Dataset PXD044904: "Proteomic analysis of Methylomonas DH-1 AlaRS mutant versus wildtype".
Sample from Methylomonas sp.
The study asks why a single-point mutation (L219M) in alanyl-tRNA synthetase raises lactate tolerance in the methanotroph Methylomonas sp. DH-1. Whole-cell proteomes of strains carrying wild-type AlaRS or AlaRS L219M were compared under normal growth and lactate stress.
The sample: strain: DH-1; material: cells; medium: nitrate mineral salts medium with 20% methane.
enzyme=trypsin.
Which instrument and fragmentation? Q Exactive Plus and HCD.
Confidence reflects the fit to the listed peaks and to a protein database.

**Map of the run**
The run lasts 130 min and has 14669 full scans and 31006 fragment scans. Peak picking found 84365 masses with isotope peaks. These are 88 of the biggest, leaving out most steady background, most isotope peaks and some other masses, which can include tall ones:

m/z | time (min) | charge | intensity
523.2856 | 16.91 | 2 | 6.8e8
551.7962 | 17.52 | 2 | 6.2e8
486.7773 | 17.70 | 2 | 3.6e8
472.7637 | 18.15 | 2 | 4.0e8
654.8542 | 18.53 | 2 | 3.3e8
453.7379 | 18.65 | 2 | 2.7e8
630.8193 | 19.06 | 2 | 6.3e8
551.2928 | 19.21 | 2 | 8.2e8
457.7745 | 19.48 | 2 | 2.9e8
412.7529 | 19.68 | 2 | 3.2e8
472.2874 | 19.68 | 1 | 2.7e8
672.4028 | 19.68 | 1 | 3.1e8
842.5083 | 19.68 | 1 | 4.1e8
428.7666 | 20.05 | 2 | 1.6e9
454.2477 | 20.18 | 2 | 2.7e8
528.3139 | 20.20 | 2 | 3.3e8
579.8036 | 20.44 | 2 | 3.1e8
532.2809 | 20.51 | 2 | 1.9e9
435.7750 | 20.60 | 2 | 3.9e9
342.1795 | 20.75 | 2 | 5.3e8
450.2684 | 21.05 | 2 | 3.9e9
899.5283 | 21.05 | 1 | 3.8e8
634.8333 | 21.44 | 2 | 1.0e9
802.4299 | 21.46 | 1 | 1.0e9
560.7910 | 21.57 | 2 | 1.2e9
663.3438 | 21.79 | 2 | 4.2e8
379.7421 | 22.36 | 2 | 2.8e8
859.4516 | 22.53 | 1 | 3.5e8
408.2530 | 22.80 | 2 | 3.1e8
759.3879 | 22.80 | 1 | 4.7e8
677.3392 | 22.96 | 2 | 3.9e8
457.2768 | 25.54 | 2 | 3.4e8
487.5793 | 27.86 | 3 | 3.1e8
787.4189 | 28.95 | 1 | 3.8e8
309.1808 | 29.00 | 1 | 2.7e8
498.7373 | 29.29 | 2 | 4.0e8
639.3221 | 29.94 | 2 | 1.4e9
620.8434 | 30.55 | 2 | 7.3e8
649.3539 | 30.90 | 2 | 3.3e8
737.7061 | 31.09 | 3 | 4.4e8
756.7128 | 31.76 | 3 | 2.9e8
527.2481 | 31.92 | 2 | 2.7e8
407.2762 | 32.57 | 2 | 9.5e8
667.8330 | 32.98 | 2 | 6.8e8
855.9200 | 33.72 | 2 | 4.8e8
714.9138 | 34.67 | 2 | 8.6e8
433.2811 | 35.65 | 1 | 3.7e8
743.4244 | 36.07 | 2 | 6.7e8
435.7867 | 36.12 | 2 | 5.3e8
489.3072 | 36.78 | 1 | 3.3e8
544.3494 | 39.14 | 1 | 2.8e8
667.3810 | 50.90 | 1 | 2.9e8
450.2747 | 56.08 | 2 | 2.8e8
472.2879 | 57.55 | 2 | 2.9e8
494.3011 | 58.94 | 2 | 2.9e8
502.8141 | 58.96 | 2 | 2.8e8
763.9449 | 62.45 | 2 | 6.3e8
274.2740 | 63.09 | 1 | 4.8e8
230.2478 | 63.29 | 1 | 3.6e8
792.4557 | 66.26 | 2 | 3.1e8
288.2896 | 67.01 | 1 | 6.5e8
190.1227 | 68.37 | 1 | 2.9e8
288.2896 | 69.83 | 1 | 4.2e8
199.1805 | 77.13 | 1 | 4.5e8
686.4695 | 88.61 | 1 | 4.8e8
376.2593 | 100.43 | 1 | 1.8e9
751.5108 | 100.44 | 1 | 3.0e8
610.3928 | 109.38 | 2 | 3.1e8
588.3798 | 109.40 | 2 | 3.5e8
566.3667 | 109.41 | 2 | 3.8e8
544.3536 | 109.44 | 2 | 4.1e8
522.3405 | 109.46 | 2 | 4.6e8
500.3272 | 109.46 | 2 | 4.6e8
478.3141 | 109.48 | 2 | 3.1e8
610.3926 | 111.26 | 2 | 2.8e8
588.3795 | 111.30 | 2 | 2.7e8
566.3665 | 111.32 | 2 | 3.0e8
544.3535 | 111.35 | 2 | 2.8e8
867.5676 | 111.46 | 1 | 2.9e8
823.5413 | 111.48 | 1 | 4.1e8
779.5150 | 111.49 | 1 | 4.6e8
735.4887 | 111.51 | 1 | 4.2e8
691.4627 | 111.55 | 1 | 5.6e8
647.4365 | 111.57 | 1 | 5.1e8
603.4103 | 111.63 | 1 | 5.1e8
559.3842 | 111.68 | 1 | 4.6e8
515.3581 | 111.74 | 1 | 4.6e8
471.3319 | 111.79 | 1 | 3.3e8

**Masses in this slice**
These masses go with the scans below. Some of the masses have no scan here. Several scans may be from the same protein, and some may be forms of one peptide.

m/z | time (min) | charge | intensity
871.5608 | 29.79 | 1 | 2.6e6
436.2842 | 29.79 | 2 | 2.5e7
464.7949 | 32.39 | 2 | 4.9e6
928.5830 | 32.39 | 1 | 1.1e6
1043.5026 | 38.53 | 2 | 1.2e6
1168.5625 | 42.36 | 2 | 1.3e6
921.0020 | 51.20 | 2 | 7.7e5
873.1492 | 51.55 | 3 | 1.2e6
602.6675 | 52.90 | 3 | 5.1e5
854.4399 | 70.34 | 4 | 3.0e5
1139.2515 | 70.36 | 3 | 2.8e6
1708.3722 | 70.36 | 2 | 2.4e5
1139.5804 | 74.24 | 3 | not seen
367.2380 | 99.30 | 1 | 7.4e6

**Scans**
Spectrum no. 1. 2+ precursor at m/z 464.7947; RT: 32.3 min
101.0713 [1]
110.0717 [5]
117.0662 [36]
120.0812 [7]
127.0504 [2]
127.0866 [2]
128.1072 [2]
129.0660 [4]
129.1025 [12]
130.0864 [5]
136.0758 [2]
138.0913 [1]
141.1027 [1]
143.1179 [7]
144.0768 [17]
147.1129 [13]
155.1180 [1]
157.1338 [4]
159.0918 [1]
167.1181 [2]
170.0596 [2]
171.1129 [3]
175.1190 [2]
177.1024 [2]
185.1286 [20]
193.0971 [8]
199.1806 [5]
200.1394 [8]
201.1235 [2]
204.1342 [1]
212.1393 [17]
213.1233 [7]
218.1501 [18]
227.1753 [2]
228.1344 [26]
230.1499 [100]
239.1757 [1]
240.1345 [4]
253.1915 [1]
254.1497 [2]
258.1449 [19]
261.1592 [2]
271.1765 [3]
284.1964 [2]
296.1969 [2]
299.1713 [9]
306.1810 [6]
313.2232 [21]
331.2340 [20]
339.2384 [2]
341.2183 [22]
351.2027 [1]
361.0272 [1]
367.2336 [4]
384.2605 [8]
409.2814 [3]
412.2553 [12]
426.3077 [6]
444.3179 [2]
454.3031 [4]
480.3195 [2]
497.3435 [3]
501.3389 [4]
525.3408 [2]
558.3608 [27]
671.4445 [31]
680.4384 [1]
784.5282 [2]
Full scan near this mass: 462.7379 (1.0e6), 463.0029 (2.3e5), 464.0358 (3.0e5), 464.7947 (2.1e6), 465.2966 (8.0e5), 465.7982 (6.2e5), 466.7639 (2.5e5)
What each peak is:
  147.1129 y1 +K
  218.1501 y2 +A
  331.2340 y3 +L
  444.3179 y4 +I
  501.3389 y5 +G
  558.3608 y6 +G
  671.4445 y7 +I
  784.5282 y8 +L
  258.1449 b2 +[Carbamidomethyl]-SL
  129.1025 y1-H2O
  130.0864 y1-NH3
  200.1394 y2-H2O
  201.1235 y2-NH3
  313.2232 y3-H2O
  426.3077 y4-H2O
  240.1345 b2-H2O
  117.0662 a1
  230.1499 a2
  143.1179 IG-CO internal
  157.1338 LA-CO internal
  171.1129 IG internal
  185.1286 LA internal
  199.1806 LI-CO internal
  227.1753 LI internal
  228.1344 IGG internal
  284.1964 LIG internal
  341.2183 LIGG internal
Top hit: [Carbamidomethyl]-SLIGGILAK - 0.90
From: ATP synthase subunit delta (atpH, A0A177NLL7, Methylomonas koyamae)

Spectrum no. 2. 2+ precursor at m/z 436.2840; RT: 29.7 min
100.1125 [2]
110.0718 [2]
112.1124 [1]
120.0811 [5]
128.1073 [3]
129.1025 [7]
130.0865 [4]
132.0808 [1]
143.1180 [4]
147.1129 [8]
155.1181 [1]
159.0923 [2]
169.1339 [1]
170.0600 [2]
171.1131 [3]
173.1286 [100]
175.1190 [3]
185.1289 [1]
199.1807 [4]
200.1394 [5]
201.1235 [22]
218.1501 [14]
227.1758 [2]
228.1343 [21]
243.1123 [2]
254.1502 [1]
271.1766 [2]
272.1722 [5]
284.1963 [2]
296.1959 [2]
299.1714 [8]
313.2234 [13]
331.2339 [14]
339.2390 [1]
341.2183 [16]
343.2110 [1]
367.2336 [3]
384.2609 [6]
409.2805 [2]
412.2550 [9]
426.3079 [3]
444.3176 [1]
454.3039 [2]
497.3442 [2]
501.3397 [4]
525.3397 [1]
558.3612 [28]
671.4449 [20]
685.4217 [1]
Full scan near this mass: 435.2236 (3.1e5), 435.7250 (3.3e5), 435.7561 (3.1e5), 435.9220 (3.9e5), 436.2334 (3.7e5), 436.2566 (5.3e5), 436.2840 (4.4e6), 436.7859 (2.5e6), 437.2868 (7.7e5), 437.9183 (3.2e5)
Relative to scan 1, the neutral mass is about 57.02 Da lighter. Recurring here: scan 1's y1, y2, y3, y4, y5, y6 and y7. Shifted by that mass: scan 1's b2 to 201.1235.
What each peak is:
  147.1129 y1 +K
  218.1501 y2 +A
  331.2339 y3 +L
  444.3176 y4 +I
  501.3397 y5 +G
  558.3612 y6 +G
  671.4449 y7 +I
  201.1235 b2 +SL
  129.1025 y1-H2O
  130.0865 y1-NH3
  200.1394 y2-H2O
  313.2234 y3-H2O
  426.3079 y4-H2O
  296.1959 b3-H2O
  173.1286 a2
  143.1180 IG-CO internal
  171.1131 IG internal
  185.1289 LA internal
  199.1807 LI-CO internal
  227.1758 LI internal
  228.1343 IGG internal
  284.1963 LIG internal
  341.2183 LIGG internal
Top hit: SLIGGILAK - 0.99
From: ATP synthase subunit delta (atpH, A0A177NLL7, Methylomonas koyamae)

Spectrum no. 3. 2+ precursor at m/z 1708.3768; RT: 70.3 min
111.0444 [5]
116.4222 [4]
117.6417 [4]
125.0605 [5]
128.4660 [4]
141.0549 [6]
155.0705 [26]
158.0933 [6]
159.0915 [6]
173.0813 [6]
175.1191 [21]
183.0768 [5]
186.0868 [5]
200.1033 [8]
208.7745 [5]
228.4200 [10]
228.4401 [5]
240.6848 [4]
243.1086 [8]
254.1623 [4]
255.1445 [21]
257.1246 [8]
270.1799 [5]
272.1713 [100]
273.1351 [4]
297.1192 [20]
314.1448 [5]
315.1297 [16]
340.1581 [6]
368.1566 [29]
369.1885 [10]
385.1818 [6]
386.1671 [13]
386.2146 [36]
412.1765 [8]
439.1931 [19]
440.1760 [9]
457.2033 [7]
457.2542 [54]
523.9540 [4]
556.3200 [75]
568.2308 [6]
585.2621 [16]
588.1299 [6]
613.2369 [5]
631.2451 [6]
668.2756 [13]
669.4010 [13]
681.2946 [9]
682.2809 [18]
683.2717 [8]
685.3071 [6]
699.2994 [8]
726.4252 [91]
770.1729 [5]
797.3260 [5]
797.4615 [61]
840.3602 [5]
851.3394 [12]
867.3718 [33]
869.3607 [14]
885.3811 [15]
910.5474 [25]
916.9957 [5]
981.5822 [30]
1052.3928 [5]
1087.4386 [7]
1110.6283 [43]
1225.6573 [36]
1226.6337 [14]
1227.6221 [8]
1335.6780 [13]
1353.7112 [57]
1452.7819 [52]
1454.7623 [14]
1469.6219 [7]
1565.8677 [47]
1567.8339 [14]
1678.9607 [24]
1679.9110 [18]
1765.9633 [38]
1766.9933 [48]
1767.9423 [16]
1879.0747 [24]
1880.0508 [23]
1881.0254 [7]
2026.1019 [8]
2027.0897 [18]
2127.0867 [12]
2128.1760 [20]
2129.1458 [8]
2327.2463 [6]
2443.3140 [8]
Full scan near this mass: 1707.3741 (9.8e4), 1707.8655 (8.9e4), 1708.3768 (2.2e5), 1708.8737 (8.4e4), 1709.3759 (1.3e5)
What each peak is:
  175.1191 y1 +R
  272.1713 y2 +P
  386.2146 y3 +N
  457.2542 y4 +A
  556.3200 y5 +V
  669.4010 y6 +I
  726.4252 y7 +G
  797.4615 y8 +A
  910.5474 y9 +L
  981.5822 y10 +A
  1110.6283 y11 +E
  1225.6573 y12 +D
  1353.7112 y13 +Q
  1452.7819 y14 +V
  1565.8677 y15 +L
  1678.9607 y16 +L
  1765.9633 y17 +S
  1879.0747 y18 +L
  315.1297 b3 +EAN
  386.1671 b4 +A
  457.2033 b5 +A
  585.2621 b6 +Q
  699.2994 b7 +N
  885.3811 b8 +W
  1087.4386 b10 +SD
  158.0933 y1-NH3
  254.1623 y2-H2O
  255.1445 y2-NH3
  369.1885 y3-NH3
  183.0768 b2-H2O
  297.1192 b3-H2O
  368.1566 b4-H2O
  439.1931 b5-H2O
  440.1760 b5-NH3
  568.2308 b6-NH3
  681.2946 b7-H2O
  682.2809 b7-NH3
  867.3718 b8-H2O
  186.0868 AN internal
  200.1033 AQ internal
  243.1086 QN internal
  257.1246 ANA internal
  270.1799 GIV internal
  314.1448 AQN internal
  385.1818 NAAQ internal
  159.0915 imm(W)
Top hit: EANAAQNWSDSLTFLSLLVQDEALAGIVANPR via the M+2 peak - 0.99
From: ATP synthase subunit delta (atpH, A0A177NLL7, Methylomonas koyamae)

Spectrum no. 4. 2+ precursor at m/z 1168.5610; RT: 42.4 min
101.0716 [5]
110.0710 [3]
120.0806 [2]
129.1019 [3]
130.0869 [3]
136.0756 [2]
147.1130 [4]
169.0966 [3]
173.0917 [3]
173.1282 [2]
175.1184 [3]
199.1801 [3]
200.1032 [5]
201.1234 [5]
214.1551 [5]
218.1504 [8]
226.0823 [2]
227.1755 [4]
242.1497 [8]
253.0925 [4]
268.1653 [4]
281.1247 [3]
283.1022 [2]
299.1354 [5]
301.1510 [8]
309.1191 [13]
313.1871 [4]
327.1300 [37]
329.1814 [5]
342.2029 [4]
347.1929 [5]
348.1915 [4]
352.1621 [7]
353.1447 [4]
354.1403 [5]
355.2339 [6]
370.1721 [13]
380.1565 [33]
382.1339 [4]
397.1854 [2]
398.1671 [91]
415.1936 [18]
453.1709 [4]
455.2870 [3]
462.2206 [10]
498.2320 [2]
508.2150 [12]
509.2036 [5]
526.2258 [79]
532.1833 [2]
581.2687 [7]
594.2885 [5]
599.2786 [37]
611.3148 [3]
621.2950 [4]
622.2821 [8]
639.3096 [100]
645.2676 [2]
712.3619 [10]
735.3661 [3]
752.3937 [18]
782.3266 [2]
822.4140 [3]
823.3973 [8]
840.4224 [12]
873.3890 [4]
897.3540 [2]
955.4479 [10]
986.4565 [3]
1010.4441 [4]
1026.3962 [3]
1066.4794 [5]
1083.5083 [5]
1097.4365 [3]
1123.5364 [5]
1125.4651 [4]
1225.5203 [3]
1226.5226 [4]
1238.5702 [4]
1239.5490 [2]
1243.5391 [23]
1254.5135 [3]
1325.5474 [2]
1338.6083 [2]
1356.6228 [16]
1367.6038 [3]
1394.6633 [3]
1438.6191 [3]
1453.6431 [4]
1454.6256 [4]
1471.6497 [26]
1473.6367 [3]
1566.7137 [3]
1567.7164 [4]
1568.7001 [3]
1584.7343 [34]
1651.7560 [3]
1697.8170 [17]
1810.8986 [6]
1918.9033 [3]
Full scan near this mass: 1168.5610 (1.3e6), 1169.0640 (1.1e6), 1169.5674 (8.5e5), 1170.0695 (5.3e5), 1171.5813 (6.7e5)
What each peak is:
  147.1130 y1 +K
  218.1504 y2 +A
  347.1929 y3 +E
  462.2206 y4 +D
  599.2786 y5 +H
  712.3619 y6 +I
  840.4224 y7 +Q
  955.4479 y8 +D
  1083.5083 y9 +Q
  1243.5391 y10 +C[Carbamidomethyl]
  1356.6228 y11 +I
  1471.6497 y12 +D
  1584.7343 y13 +L
  1697.8170 y14 +I
  1810.8986 y15 +L
  226.0823 b2 +[Gln->pyro-Glu]-QN
  327.1300 b3 +T
  398.1671 b4 +A
  526.2258 b5 +Q
  639.3096 b6 +L
  752.3937 b7 +I
  129.1019 y1-H2O
  130.0869 y1-NH3
  201.1234 y2-NH3
  329.1814 y3-H2O
  581.2687 y5-H2O
  822.4140 y7-H2O
  823.3973 y7-NH3
  1066.4794 y9-NH3
  1225.5203 y10-H2O
  1226.5226 y10-NH3
  1338.6083 y11-H2O
  1453.6431 y12-H2O
  1454.6256 y12-NH3
  1566.7137 y13-H2O
  1567.7164 y13-NH3
  309.1191 b3-H2O
  380.1565 b4-H2O
  508.2150 b5-H2O
  509.2036 b5-NH3
  621.2950 b6-H2O
  735.3661 b7-NH3
  986.4565 b17-H2O++
  299.1354 a3
  370.1721 a4
  498.2320 a5
  611.3148 a6
  173.0917 TA internal
  199.1801 LI-CO internal
  200.1032 AQ internal
  214.1551 QL-CO internal
  227.1755 LI internal
  242.1497 QL internal
  253.0925 HD internal
  301.1510 TAQ internal
  313.1871 AQL internal
  342.2029 ILD internal
  355.2339 QLI internal
  382.1339 HDE internal
  415.1936 NTAQ internal
  453.1709 HDEA internal
  455.2870 LILD internal
  532.1833 C[Carbamidomethyl]QDQ internal
  101.0716 imm(Q)
  110.0710 imm(H)
Top hit: [Gln->pyro-Glu]-QNTAQLILDIC[Carbamidomethyl]QDQIHDEAK - 0.99
From: ATP synthase subunit delta (atpH, A0A177NLL7, Methylomonas koyamae)

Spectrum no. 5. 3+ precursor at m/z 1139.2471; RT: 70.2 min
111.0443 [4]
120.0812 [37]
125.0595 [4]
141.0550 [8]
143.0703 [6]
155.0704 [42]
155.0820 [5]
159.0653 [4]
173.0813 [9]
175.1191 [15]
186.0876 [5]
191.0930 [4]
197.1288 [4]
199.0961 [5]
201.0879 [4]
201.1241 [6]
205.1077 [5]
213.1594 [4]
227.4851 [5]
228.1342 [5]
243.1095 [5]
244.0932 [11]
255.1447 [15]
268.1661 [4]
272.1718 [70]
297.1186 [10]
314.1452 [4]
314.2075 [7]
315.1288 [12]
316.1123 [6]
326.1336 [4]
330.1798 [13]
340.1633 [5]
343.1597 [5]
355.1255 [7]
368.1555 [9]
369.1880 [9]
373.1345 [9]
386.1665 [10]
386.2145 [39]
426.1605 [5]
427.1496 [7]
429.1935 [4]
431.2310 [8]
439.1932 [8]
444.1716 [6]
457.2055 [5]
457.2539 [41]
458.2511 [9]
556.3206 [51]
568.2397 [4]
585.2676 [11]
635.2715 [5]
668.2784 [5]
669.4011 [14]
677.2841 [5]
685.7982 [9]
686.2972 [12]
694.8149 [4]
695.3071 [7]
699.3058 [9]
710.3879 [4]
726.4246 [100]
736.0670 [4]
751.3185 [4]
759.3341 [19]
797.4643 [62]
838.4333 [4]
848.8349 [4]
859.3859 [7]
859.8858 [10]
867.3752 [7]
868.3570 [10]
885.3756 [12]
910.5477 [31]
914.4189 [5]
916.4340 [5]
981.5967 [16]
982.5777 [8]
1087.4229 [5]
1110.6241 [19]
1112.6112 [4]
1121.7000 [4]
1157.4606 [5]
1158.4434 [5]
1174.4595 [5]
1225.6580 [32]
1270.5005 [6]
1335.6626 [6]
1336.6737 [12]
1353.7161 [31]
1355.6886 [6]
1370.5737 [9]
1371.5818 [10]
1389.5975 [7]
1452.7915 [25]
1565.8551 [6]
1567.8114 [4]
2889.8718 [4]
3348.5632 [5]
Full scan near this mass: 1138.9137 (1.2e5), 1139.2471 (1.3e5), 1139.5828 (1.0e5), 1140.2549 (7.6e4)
What each peak is:
  175.1191 y1 +R
  272.1718 y2 +P
  386.2145 y3 +N
  457.2539 y4 +A
  556.3206 y5 +V
  669.4011 y6 +I
  726.4246 y7 +G
  797.4643 y8 +A
  910.5477 y9 +L
  981.5967 y10 +A
  1110.6241 y11 +E
  1225.6580 y12 +D
  1353.7161 y13 +Q
  1452.7915 y14 +V
  1565.8551 y15 +L
  201.0879 b2 +EA
  315.1288 b3 +N
  386.1665 b4 +A
  457.2055 b5 +A
  585.2676 b6 +Q
  699.3058 b7 +N
  885.3756 b8 +W
  1174.4595 b11 +SDS
  255.1447 y2-NH3
  369.1880 y3-NH3
  1336.6737 y13-NH3
  297.1186 b3-H2O
  368.1555 b4-H2O
  439.1932 b5-H2O
  568.2397 b6-NH3
  867.3752 b8-H2O
  868.3570 b8-NH3
  1157.4606 b11-NH3
  1370.5737 b13-H2O
  1371.5818 b13-NH3
  186.0876 AN internal
  201.1241 SL internal
  213.1594 LV internal
  228.1342 VQ internal
  243.1095 QN internal
  244.0932 QD internal
  314.1452 AQN internal
  314.2075 LSL internal
  316.1123 DEA internal
  343.1597 VQD internal
  355.1255 QDE-H2O internal
  373.1345 QDE internal
  444.1716 QDEA internal
  120.0812 imm(F)
Top hit: EANAAQNWSDSLTFLSLLVQDEALAGIVANPR via the M+2 peak - 0.95
From: ATP synthase subunit delta (atpH, A0A177NLL7, Methylomonas koyamae)

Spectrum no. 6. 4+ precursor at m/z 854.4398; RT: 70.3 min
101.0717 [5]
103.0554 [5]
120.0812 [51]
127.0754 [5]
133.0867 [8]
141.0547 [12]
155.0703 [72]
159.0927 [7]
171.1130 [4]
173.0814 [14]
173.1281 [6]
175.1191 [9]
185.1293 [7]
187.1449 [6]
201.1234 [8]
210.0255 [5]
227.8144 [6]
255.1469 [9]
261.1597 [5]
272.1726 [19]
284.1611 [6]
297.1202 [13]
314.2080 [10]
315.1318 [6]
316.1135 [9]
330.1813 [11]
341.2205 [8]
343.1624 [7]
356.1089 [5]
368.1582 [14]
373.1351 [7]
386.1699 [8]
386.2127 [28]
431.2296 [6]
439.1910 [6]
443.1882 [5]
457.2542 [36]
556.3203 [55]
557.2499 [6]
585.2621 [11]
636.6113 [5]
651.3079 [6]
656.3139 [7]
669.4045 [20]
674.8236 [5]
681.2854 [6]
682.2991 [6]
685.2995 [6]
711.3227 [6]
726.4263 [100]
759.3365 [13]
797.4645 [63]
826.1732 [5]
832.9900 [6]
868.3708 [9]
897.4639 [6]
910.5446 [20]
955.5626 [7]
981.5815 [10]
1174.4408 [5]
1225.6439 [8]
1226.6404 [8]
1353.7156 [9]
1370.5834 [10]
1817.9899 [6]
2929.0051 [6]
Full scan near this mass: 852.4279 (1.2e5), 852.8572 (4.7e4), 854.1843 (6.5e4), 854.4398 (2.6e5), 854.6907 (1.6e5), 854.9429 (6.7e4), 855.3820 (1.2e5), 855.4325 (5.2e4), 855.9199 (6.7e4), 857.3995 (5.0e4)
What each peak is:
  175.1191 y1 +R
  272.1726 y2 +P
  386.2127 y3 +N
  457.2542 y4 +A
  556.3203 y5 +V
  669.4045 y6 +I
  726.4263 y7 +G
  797.4645 y8 +A
  910.5446 y9 +L
  981.5815 y10 +A
  1225.6439 y12 +DE
  1353.7156 y13 +Q
  315.1318 b3 +EAN
  386.1699 b4 +A
  585.2621 b6 +AQ
  255.1469 y2-NH3
  297.1202 b3-H2O
  368.1582 b4-H2O
  439.1910 b5-H2O
  681.2854 b7-H2O
  868.3708 b8-NH3
  1370.5834 b13-H2O
  171.1130 GI internal
  173.1281 SL-CO internal
  185.1293 AL internal
  201.1234 SL internal
  261.1597 FL internal
  314.2080 LSL internal
  316.1135 DEA internal
  341.2205 LVQ internal
  343.1624 VQD internal
  373.1351 QDE internal
  101.0717 imm(Q)
  120.0812 imm(F)
  159.0927 imm(W)
  1226.6404 y12 isotope
Top hit: EANAAQNWSDSLTFLSLLVQDEALAGIVANPR via the M+1 peak - 0.90
From: ATP synthase subunit delta (atpH, A0A177NLL7, Methylomonas koyamae)

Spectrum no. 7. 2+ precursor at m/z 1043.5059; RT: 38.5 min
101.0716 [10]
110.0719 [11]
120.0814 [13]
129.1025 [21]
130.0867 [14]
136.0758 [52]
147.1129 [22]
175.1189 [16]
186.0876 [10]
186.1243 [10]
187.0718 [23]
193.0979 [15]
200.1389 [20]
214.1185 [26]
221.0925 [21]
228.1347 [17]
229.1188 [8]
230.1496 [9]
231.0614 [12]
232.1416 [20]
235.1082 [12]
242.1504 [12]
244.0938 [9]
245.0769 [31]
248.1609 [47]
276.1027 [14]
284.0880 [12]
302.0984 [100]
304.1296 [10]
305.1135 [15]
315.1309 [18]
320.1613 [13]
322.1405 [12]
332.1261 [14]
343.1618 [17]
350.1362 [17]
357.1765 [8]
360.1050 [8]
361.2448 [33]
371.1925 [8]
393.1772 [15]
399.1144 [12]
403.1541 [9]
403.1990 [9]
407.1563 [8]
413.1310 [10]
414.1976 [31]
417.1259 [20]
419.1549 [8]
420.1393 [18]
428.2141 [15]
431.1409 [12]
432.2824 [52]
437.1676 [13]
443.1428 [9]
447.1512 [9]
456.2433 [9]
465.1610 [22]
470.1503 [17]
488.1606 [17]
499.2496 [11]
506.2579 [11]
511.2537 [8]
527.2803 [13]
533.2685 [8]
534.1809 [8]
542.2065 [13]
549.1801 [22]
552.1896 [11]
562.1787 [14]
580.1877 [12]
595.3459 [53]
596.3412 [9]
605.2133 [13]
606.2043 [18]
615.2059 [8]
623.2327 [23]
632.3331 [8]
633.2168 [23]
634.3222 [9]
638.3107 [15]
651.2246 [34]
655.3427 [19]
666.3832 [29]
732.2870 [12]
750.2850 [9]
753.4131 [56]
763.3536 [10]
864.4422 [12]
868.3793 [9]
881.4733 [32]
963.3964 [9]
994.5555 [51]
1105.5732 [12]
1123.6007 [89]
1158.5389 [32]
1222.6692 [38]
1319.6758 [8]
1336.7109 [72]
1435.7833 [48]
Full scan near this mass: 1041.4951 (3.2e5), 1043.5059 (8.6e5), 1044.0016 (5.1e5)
What each peak is:
  147.1129 y1 +K
  248.1609 y2 +T
  361.2448 y3 +L
  432.2824 y4 +A
  595.3459 y5 +Y
  666.3832 y6 +A
  753.4131 y7 +S
  881.4733 y8 +Q
  994.5555 y9 +L
  1123.6007 y10 +E
  1222.6692 y11 +V
  1336.7109 y12 +N
  1435.7833 y13 +V
  187.0718 b2 +AD
  302.0984 b3 +D
  431.1409 b4 +E
  488.1606 b5 +G
  651.2246 b6 +Y
  129.1025 y1-H2O
  130.0867 y1-NH3
  230.1496 y2-H2O
  864.4422 y8-NH3
  1319.6758 y12-NH3
  284.0880 b3-H2O
  413.1310 b4-H2O
  470.1503 b5-H2O
  633.2168 b6-H2O
  732.2870 b7-H2O
  623.2327 a6
  186.1243 VN-CO internal
  193.0979 GY-CO internal
  214.1185 VN internal
  221.0925 GY internal
  229.1188 VE internal
  231.0614 DD internal
  235.1082 AY internal
  242.1504 LQ internal
  245.0769 DE internal
  304.1296 SAY-H2O internal
  320.1613 GYV internal
  322.1405 SAY internal
  332.1261 EGY-H2O internal
  343.1618 NVE internal
  350.1362 EGY internal
  360.1050 DDE internal
  371.1925 ELQ internal
  393.1772 SAYA internal
  417.1259 DDEG internal
  456.2433 NVEL internal
  465.1610 DEGY internal
  101.0716 imm(Q)
  136.0758 imm(Y)
Top hit: ADDEGYVNVELQSAYALTK - 0.99
From: ATP synthase subunit delta (atpH, A0A177NLL7, Methylomonas koyamae)

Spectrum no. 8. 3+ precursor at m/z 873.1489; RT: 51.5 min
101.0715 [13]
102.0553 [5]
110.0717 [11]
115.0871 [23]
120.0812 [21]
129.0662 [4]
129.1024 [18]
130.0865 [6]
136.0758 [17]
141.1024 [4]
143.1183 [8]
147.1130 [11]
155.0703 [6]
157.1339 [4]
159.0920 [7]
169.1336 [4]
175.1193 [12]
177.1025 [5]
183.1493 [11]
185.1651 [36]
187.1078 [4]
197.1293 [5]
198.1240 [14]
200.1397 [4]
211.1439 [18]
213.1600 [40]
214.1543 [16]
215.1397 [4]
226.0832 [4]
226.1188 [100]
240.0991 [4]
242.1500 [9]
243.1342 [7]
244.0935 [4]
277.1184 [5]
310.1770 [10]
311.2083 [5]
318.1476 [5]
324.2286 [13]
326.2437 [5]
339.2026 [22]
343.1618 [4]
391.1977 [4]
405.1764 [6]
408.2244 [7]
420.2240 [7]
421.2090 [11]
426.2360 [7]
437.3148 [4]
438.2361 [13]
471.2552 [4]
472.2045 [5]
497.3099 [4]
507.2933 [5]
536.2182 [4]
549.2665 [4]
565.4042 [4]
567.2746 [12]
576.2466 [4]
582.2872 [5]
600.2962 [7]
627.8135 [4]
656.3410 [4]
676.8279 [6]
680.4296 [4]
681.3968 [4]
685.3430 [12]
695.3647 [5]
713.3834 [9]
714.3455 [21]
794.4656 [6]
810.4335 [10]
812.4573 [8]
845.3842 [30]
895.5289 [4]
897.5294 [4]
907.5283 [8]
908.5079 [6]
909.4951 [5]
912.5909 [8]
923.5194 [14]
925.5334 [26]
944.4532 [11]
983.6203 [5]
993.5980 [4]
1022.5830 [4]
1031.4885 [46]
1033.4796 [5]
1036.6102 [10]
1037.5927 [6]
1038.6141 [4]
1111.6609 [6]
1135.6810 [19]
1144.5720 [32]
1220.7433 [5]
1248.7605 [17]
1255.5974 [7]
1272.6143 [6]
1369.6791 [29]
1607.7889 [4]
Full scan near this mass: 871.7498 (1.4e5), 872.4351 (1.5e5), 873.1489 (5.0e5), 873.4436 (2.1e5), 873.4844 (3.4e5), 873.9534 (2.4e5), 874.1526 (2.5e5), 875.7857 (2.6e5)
What each peak is:
  147.1130 y1 +K
  310.1770 y2 +Y
  438.2361 y3 +Q
  567.2746 y4 +E
  714.3455 y5 +F
  845.3842 y6 +M
  944.4532 y7 +V
  1031.4885 y8 +S
  1144.5720 y9 +I
  1272.6143 y10 +Q
  1369.6791 y11 +P
  685.3430 y11++
  213.1600 b2 +VL
  326.2437 b3 +I
  812.4573 b7
  925.5334 b8 +L
  1022.5830 b9 +P
  1135.6810 b10 +L
  1248.7605 b11 +L
  129.1024 y1-H2O
  130.0865 y1-NH3
  420.2240 y3-H2O
  421.2090 y3-NH3
  549.2665 y4-H2O
  1255.5974 y10-NH3
  627.8135 y10-H2O++
  676.8279 y11-NH3++
  907.5283 b8-H2O
  908.5079 b8-NH3
  185.1651 a2
  183.1493 LP-CO internal
  187.1078 SV internal
  198.1240 PQ-CO internal
  211.1439 LP internal
  214.1543 QI-CO internal
  215.1397 IE-CO internal
  226.0832 EN-H2O internal
  226.1188 PQ internal
  242.1500 QI internal
  243.1342 IE internal
  244.0935 EN internal
  277.1184 FE internal
  318.1476 SVM internal
  324.2286 LPL internal
  339.2026 LPQ internal
  405.1764 FEQ internal
  426.2360 PQIS internal
  437.3148 LPLL internal
  471.2552 NDKL internal
  472.2045 IEND internal
  536.2182 MFEQ internal
  656.3410 PQISVM internal
  101.0715 imm(Q)
  102.0553 imm(E)
  120.0812 imm(F)
  136.0758 imm(Y)
Top hit: VLIENDKLPLLPQISVMFEQYK - 0.99
From: ATP synthase subunit delta (atpH, A0A177NLL7, Methylomonas koyamae)

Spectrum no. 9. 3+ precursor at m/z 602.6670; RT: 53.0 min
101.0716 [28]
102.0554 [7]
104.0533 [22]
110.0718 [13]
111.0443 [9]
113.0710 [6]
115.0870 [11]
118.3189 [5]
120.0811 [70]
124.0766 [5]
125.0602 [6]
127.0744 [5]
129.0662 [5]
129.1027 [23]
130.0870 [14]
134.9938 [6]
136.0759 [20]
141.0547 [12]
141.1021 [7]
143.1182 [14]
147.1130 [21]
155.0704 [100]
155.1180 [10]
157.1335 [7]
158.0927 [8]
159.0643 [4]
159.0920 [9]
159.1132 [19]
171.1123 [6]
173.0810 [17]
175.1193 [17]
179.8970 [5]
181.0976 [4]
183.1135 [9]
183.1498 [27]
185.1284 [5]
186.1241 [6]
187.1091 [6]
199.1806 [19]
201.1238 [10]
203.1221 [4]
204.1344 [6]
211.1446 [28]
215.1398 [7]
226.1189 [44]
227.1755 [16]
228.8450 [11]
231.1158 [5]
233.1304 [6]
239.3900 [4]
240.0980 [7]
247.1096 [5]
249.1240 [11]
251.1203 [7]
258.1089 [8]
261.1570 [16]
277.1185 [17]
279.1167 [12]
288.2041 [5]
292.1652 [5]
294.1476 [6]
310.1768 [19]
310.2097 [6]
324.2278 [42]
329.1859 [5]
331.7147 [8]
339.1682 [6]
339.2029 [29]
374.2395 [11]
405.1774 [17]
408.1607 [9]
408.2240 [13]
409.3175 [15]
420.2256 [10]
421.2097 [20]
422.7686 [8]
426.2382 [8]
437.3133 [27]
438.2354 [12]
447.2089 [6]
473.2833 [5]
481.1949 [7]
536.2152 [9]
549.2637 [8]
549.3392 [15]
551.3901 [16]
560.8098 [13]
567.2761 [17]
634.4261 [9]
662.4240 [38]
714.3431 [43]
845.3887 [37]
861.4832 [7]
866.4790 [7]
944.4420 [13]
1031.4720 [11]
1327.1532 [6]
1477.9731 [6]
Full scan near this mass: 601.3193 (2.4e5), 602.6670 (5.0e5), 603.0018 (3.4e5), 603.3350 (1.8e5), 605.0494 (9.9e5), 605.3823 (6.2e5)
Compared with scan 8, the neutral mass is about 811.45 Da lighter. The peaks in common include scan 8's y1, y2, y3, y4, y5 and y6. Moved by the same mass: that scan's b10 to 324.2278 (b3 here), b11 to 437.3133 (b4 here).
What each peak is:
  147.1130 y1 +K
  310.1768 y2 +Y
  438.2354 y3 +Q
  567.2761 y4 +E
  714.3431 y5 +F
  845.3887 y6 +M
  211.1446 b2 +LP
  324.2278 b3 +L
  437.3133 b4 +L
  662.4240 b6 +PQ
  129.1027 y1-H2O
  130.0870 y1-NH3
  292.1652 y2-H2O
  420.2256 y3-H2O
  421.2097 y3-NH3
  549.2637 y4-H2O
  183.1498 a2
  409.3175 a4
  634.4261 a6
  339.2029 LPQ internal
  405.1774 FEQ internal
  408.1607 MFE internal
  426.2382 PQIS internal
  536.2152 MFEQ internal
  549.3392 PLLPQ internal
  101.0716 imm(Q)
  102.0554 imm(E)
  104.0533 imm(M)
  120.0811 imm(F)
  136.0759 imm(Y)
Top hit: LPLLPQISVMFEQYK - 0.99
From: ATP synthase subunit delta (atpH, A0A177NLL7, Methylomonas koyamae)

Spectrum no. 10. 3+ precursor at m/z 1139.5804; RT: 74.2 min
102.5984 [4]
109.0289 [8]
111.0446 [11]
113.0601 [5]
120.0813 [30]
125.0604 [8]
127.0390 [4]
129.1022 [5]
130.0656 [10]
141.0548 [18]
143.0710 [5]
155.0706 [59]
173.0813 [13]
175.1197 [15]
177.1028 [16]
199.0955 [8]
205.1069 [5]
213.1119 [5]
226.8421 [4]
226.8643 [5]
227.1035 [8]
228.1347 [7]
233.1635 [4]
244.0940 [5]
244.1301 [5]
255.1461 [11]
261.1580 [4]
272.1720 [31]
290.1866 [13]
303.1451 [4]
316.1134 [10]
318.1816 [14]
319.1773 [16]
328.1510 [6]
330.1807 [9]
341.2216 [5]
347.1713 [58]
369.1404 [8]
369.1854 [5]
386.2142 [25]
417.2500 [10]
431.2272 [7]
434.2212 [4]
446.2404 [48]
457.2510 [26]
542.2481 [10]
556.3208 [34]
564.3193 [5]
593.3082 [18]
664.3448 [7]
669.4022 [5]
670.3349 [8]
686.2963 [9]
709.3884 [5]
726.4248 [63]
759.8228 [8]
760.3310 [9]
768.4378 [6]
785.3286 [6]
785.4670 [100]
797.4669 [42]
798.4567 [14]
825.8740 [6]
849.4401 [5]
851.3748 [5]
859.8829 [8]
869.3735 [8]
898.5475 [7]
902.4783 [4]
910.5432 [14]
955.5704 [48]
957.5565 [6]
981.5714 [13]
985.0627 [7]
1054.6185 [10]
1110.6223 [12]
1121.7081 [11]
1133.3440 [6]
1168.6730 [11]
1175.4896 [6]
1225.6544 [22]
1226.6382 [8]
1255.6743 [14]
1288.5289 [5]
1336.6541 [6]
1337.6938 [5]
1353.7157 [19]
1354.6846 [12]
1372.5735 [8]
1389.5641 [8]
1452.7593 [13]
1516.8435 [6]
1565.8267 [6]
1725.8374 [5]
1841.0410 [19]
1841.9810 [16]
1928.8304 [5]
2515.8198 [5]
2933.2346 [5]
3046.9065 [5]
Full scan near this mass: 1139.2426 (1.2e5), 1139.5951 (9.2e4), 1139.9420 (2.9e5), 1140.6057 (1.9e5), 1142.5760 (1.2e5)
What each peak is:
  175.1197 y1 +R
  272.1720 y2 +P
  386.2142 y3 +N
  457.2510 y4 +A
  556.3208 y5 +V
  669.4022 y6 +I
  726.4248 y7 +G
  797.4669 y8 +A
  910.5432 y9 +L
  981.5714 y10 +A
  1110.6223 y11 +E
  1225.6544 y12 +D
  1353.7157 y13 +Q
  1452.7593 y14 +V
  316.1134 b3 +EAN[Deamidated]
  1288.5289 b12
  255.1461 y2-NH3
  369.1854 y3-NH3
  709.3884 y7-NH3
  369.1404 b4-H2O
  1372.5735 b13-NH3
  120.0813 imm(F)
Top hit: EAN[Deamidated]AAQNWSDSLTFLSLLVQDEALAGIVANPR via the M+2 peak - 0.85
From: ATP synthase subunit delta (atpH, A0A177NLL7, Methylomonas koyamae)

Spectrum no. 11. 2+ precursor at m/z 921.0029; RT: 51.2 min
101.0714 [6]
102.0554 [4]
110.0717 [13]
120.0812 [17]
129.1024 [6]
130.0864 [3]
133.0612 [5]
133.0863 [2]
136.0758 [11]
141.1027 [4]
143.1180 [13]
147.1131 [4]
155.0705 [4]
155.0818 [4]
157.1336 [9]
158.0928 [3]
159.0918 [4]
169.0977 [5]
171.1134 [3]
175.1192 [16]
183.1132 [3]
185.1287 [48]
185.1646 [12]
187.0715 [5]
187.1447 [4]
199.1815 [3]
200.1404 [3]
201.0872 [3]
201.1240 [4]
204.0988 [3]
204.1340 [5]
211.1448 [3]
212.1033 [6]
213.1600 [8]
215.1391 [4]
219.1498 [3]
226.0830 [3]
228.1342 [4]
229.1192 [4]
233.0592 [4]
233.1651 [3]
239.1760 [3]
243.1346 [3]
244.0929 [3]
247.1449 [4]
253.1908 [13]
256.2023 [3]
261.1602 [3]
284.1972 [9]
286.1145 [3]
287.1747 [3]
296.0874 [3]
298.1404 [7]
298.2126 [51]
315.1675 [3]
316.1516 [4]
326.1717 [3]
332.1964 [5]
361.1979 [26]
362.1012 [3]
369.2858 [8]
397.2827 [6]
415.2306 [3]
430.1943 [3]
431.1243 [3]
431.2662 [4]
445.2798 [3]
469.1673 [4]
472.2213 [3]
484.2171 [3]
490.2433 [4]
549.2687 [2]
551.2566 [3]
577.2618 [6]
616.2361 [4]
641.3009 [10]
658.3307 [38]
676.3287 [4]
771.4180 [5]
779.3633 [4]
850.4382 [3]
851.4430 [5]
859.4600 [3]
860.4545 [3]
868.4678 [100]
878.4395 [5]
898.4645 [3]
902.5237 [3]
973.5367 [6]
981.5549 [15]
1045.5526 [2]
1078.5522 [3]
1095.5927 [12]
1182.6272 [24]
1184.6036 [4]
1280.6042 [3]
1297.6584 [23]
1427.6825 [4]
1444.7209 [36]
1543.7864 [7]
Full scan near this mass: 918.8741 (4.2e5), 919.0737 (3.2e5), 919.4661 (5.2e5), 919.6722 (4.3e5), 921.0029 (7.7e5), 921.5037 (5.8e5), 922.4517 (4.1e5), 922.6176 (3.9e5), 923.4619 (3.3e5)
What each peak is:
  175.1192 y1 +R
  361.1979 y2 +W
  490.2433 y3 +E
  658.3307 y5 +PA
  771.4180 y6 +L
  868.4678 y7 +P
  981.5549 y8 +L
  1095.5927 y9 +N
  1182.6272 y10 +S
  1297.6584 y11 +D
  1444.7209 y12 +F
  1543.7864 y13 +V
  185.1287 b2 +LA
  298.2126 b3 +L
  397.2827 b4 +V
  860.4545 b8
  973.5367 b9 +L
  158.0928 y1-NH3
  641.3009 y5-NH3
  851.4430 y7-NH3
  1427.6825 y12-NH3
  157.1336 a2
  369.2858 a4
  141.1027 PA-CO internal
  169.0977 PA internal
  185.1646 LV-CO internal
  200.1404 NL-CO internal
  201.0872 AE internal
  211.1448 LP internal
  213.1600 LV internal
  219.1498 VF-CO internal
  228.1342 NL internal
  247.1449 VF internal
  284.1972 ALV internal
  298.1404 PAE internal
  315.1675 SNL internal
  430.1943 DSNL internal
  431.2662 ALVF internal
  484.2171 PAEW internal
  102.0554 imm(E)
  120.0812 imm(F)
  159.0918 imm(W)
Top hit: LALVFDSNLPLPAEWR - 0.99
From: Cytochrome C oxidase subunit I (A1356_12585, A0AA91I569, Methylomonas koyamae)

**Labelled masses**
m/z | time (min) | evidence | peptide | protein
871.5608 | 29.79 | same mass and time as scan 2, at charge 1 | SLIGGILAK | atpH
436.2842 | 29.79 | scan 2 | SLIGGILAK | atpH
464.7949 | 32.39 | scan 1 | [Carbamidomethyl]-SLIGGILAK | atpH
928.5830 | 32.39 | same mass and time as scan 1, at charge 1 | [Carbamidomethyl]-SLIGGILAK | atpH
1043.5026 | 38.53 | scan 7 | ADDEGYVNVELQSAYALTK | atpH
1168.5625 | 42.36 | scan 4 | [Gln->pyro-Glu]-QNTAQLILDIC[Carbamidomethyl]QDQIHDEAK | atpH
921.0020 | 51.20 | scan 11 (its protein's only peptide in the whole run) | LALVFDSNLPLPAEWR | Cytochrome C oxidase subunit I (A0AA91I569) (rests on one peptide)
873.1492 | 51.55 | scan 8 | VLIENDKLPLLPQISVMFEQYK | atpH
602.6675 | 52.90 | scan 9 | LPLLPQISVMFEQYK | atpH
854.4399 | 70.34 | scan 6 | EANAAQNWSDSLTFLSLLVQDEALAGIVANPR via the M+1 peak | atpH
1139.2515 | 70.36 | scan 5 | EANAAQNWSDSLTFLSLLVQDEALAGIVANPR via the M+2 peak | atpH
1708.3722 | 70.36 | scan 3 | EANAAQNWSDSLTFLSLLVQDEALAGIVANPR via the M+2 peak | atpH
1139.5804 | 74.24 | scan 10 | EAN[Deamidated]AAQNWSDSLTFLSLLVQDEALAGIVANPR via the M+2 peak | atpH
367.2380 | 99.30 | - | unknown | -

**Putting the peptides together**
- Scans 1, 2, 3, 4, 5, 6, 7, 8, 9 and 10: 6 peptides of ATP synthase subunit delta (atpH, A0A177NLL7, Methylomonas koyamae). These scans cover residues 21-52, 56-75, 80-120 and 147-155 of its 176 residues.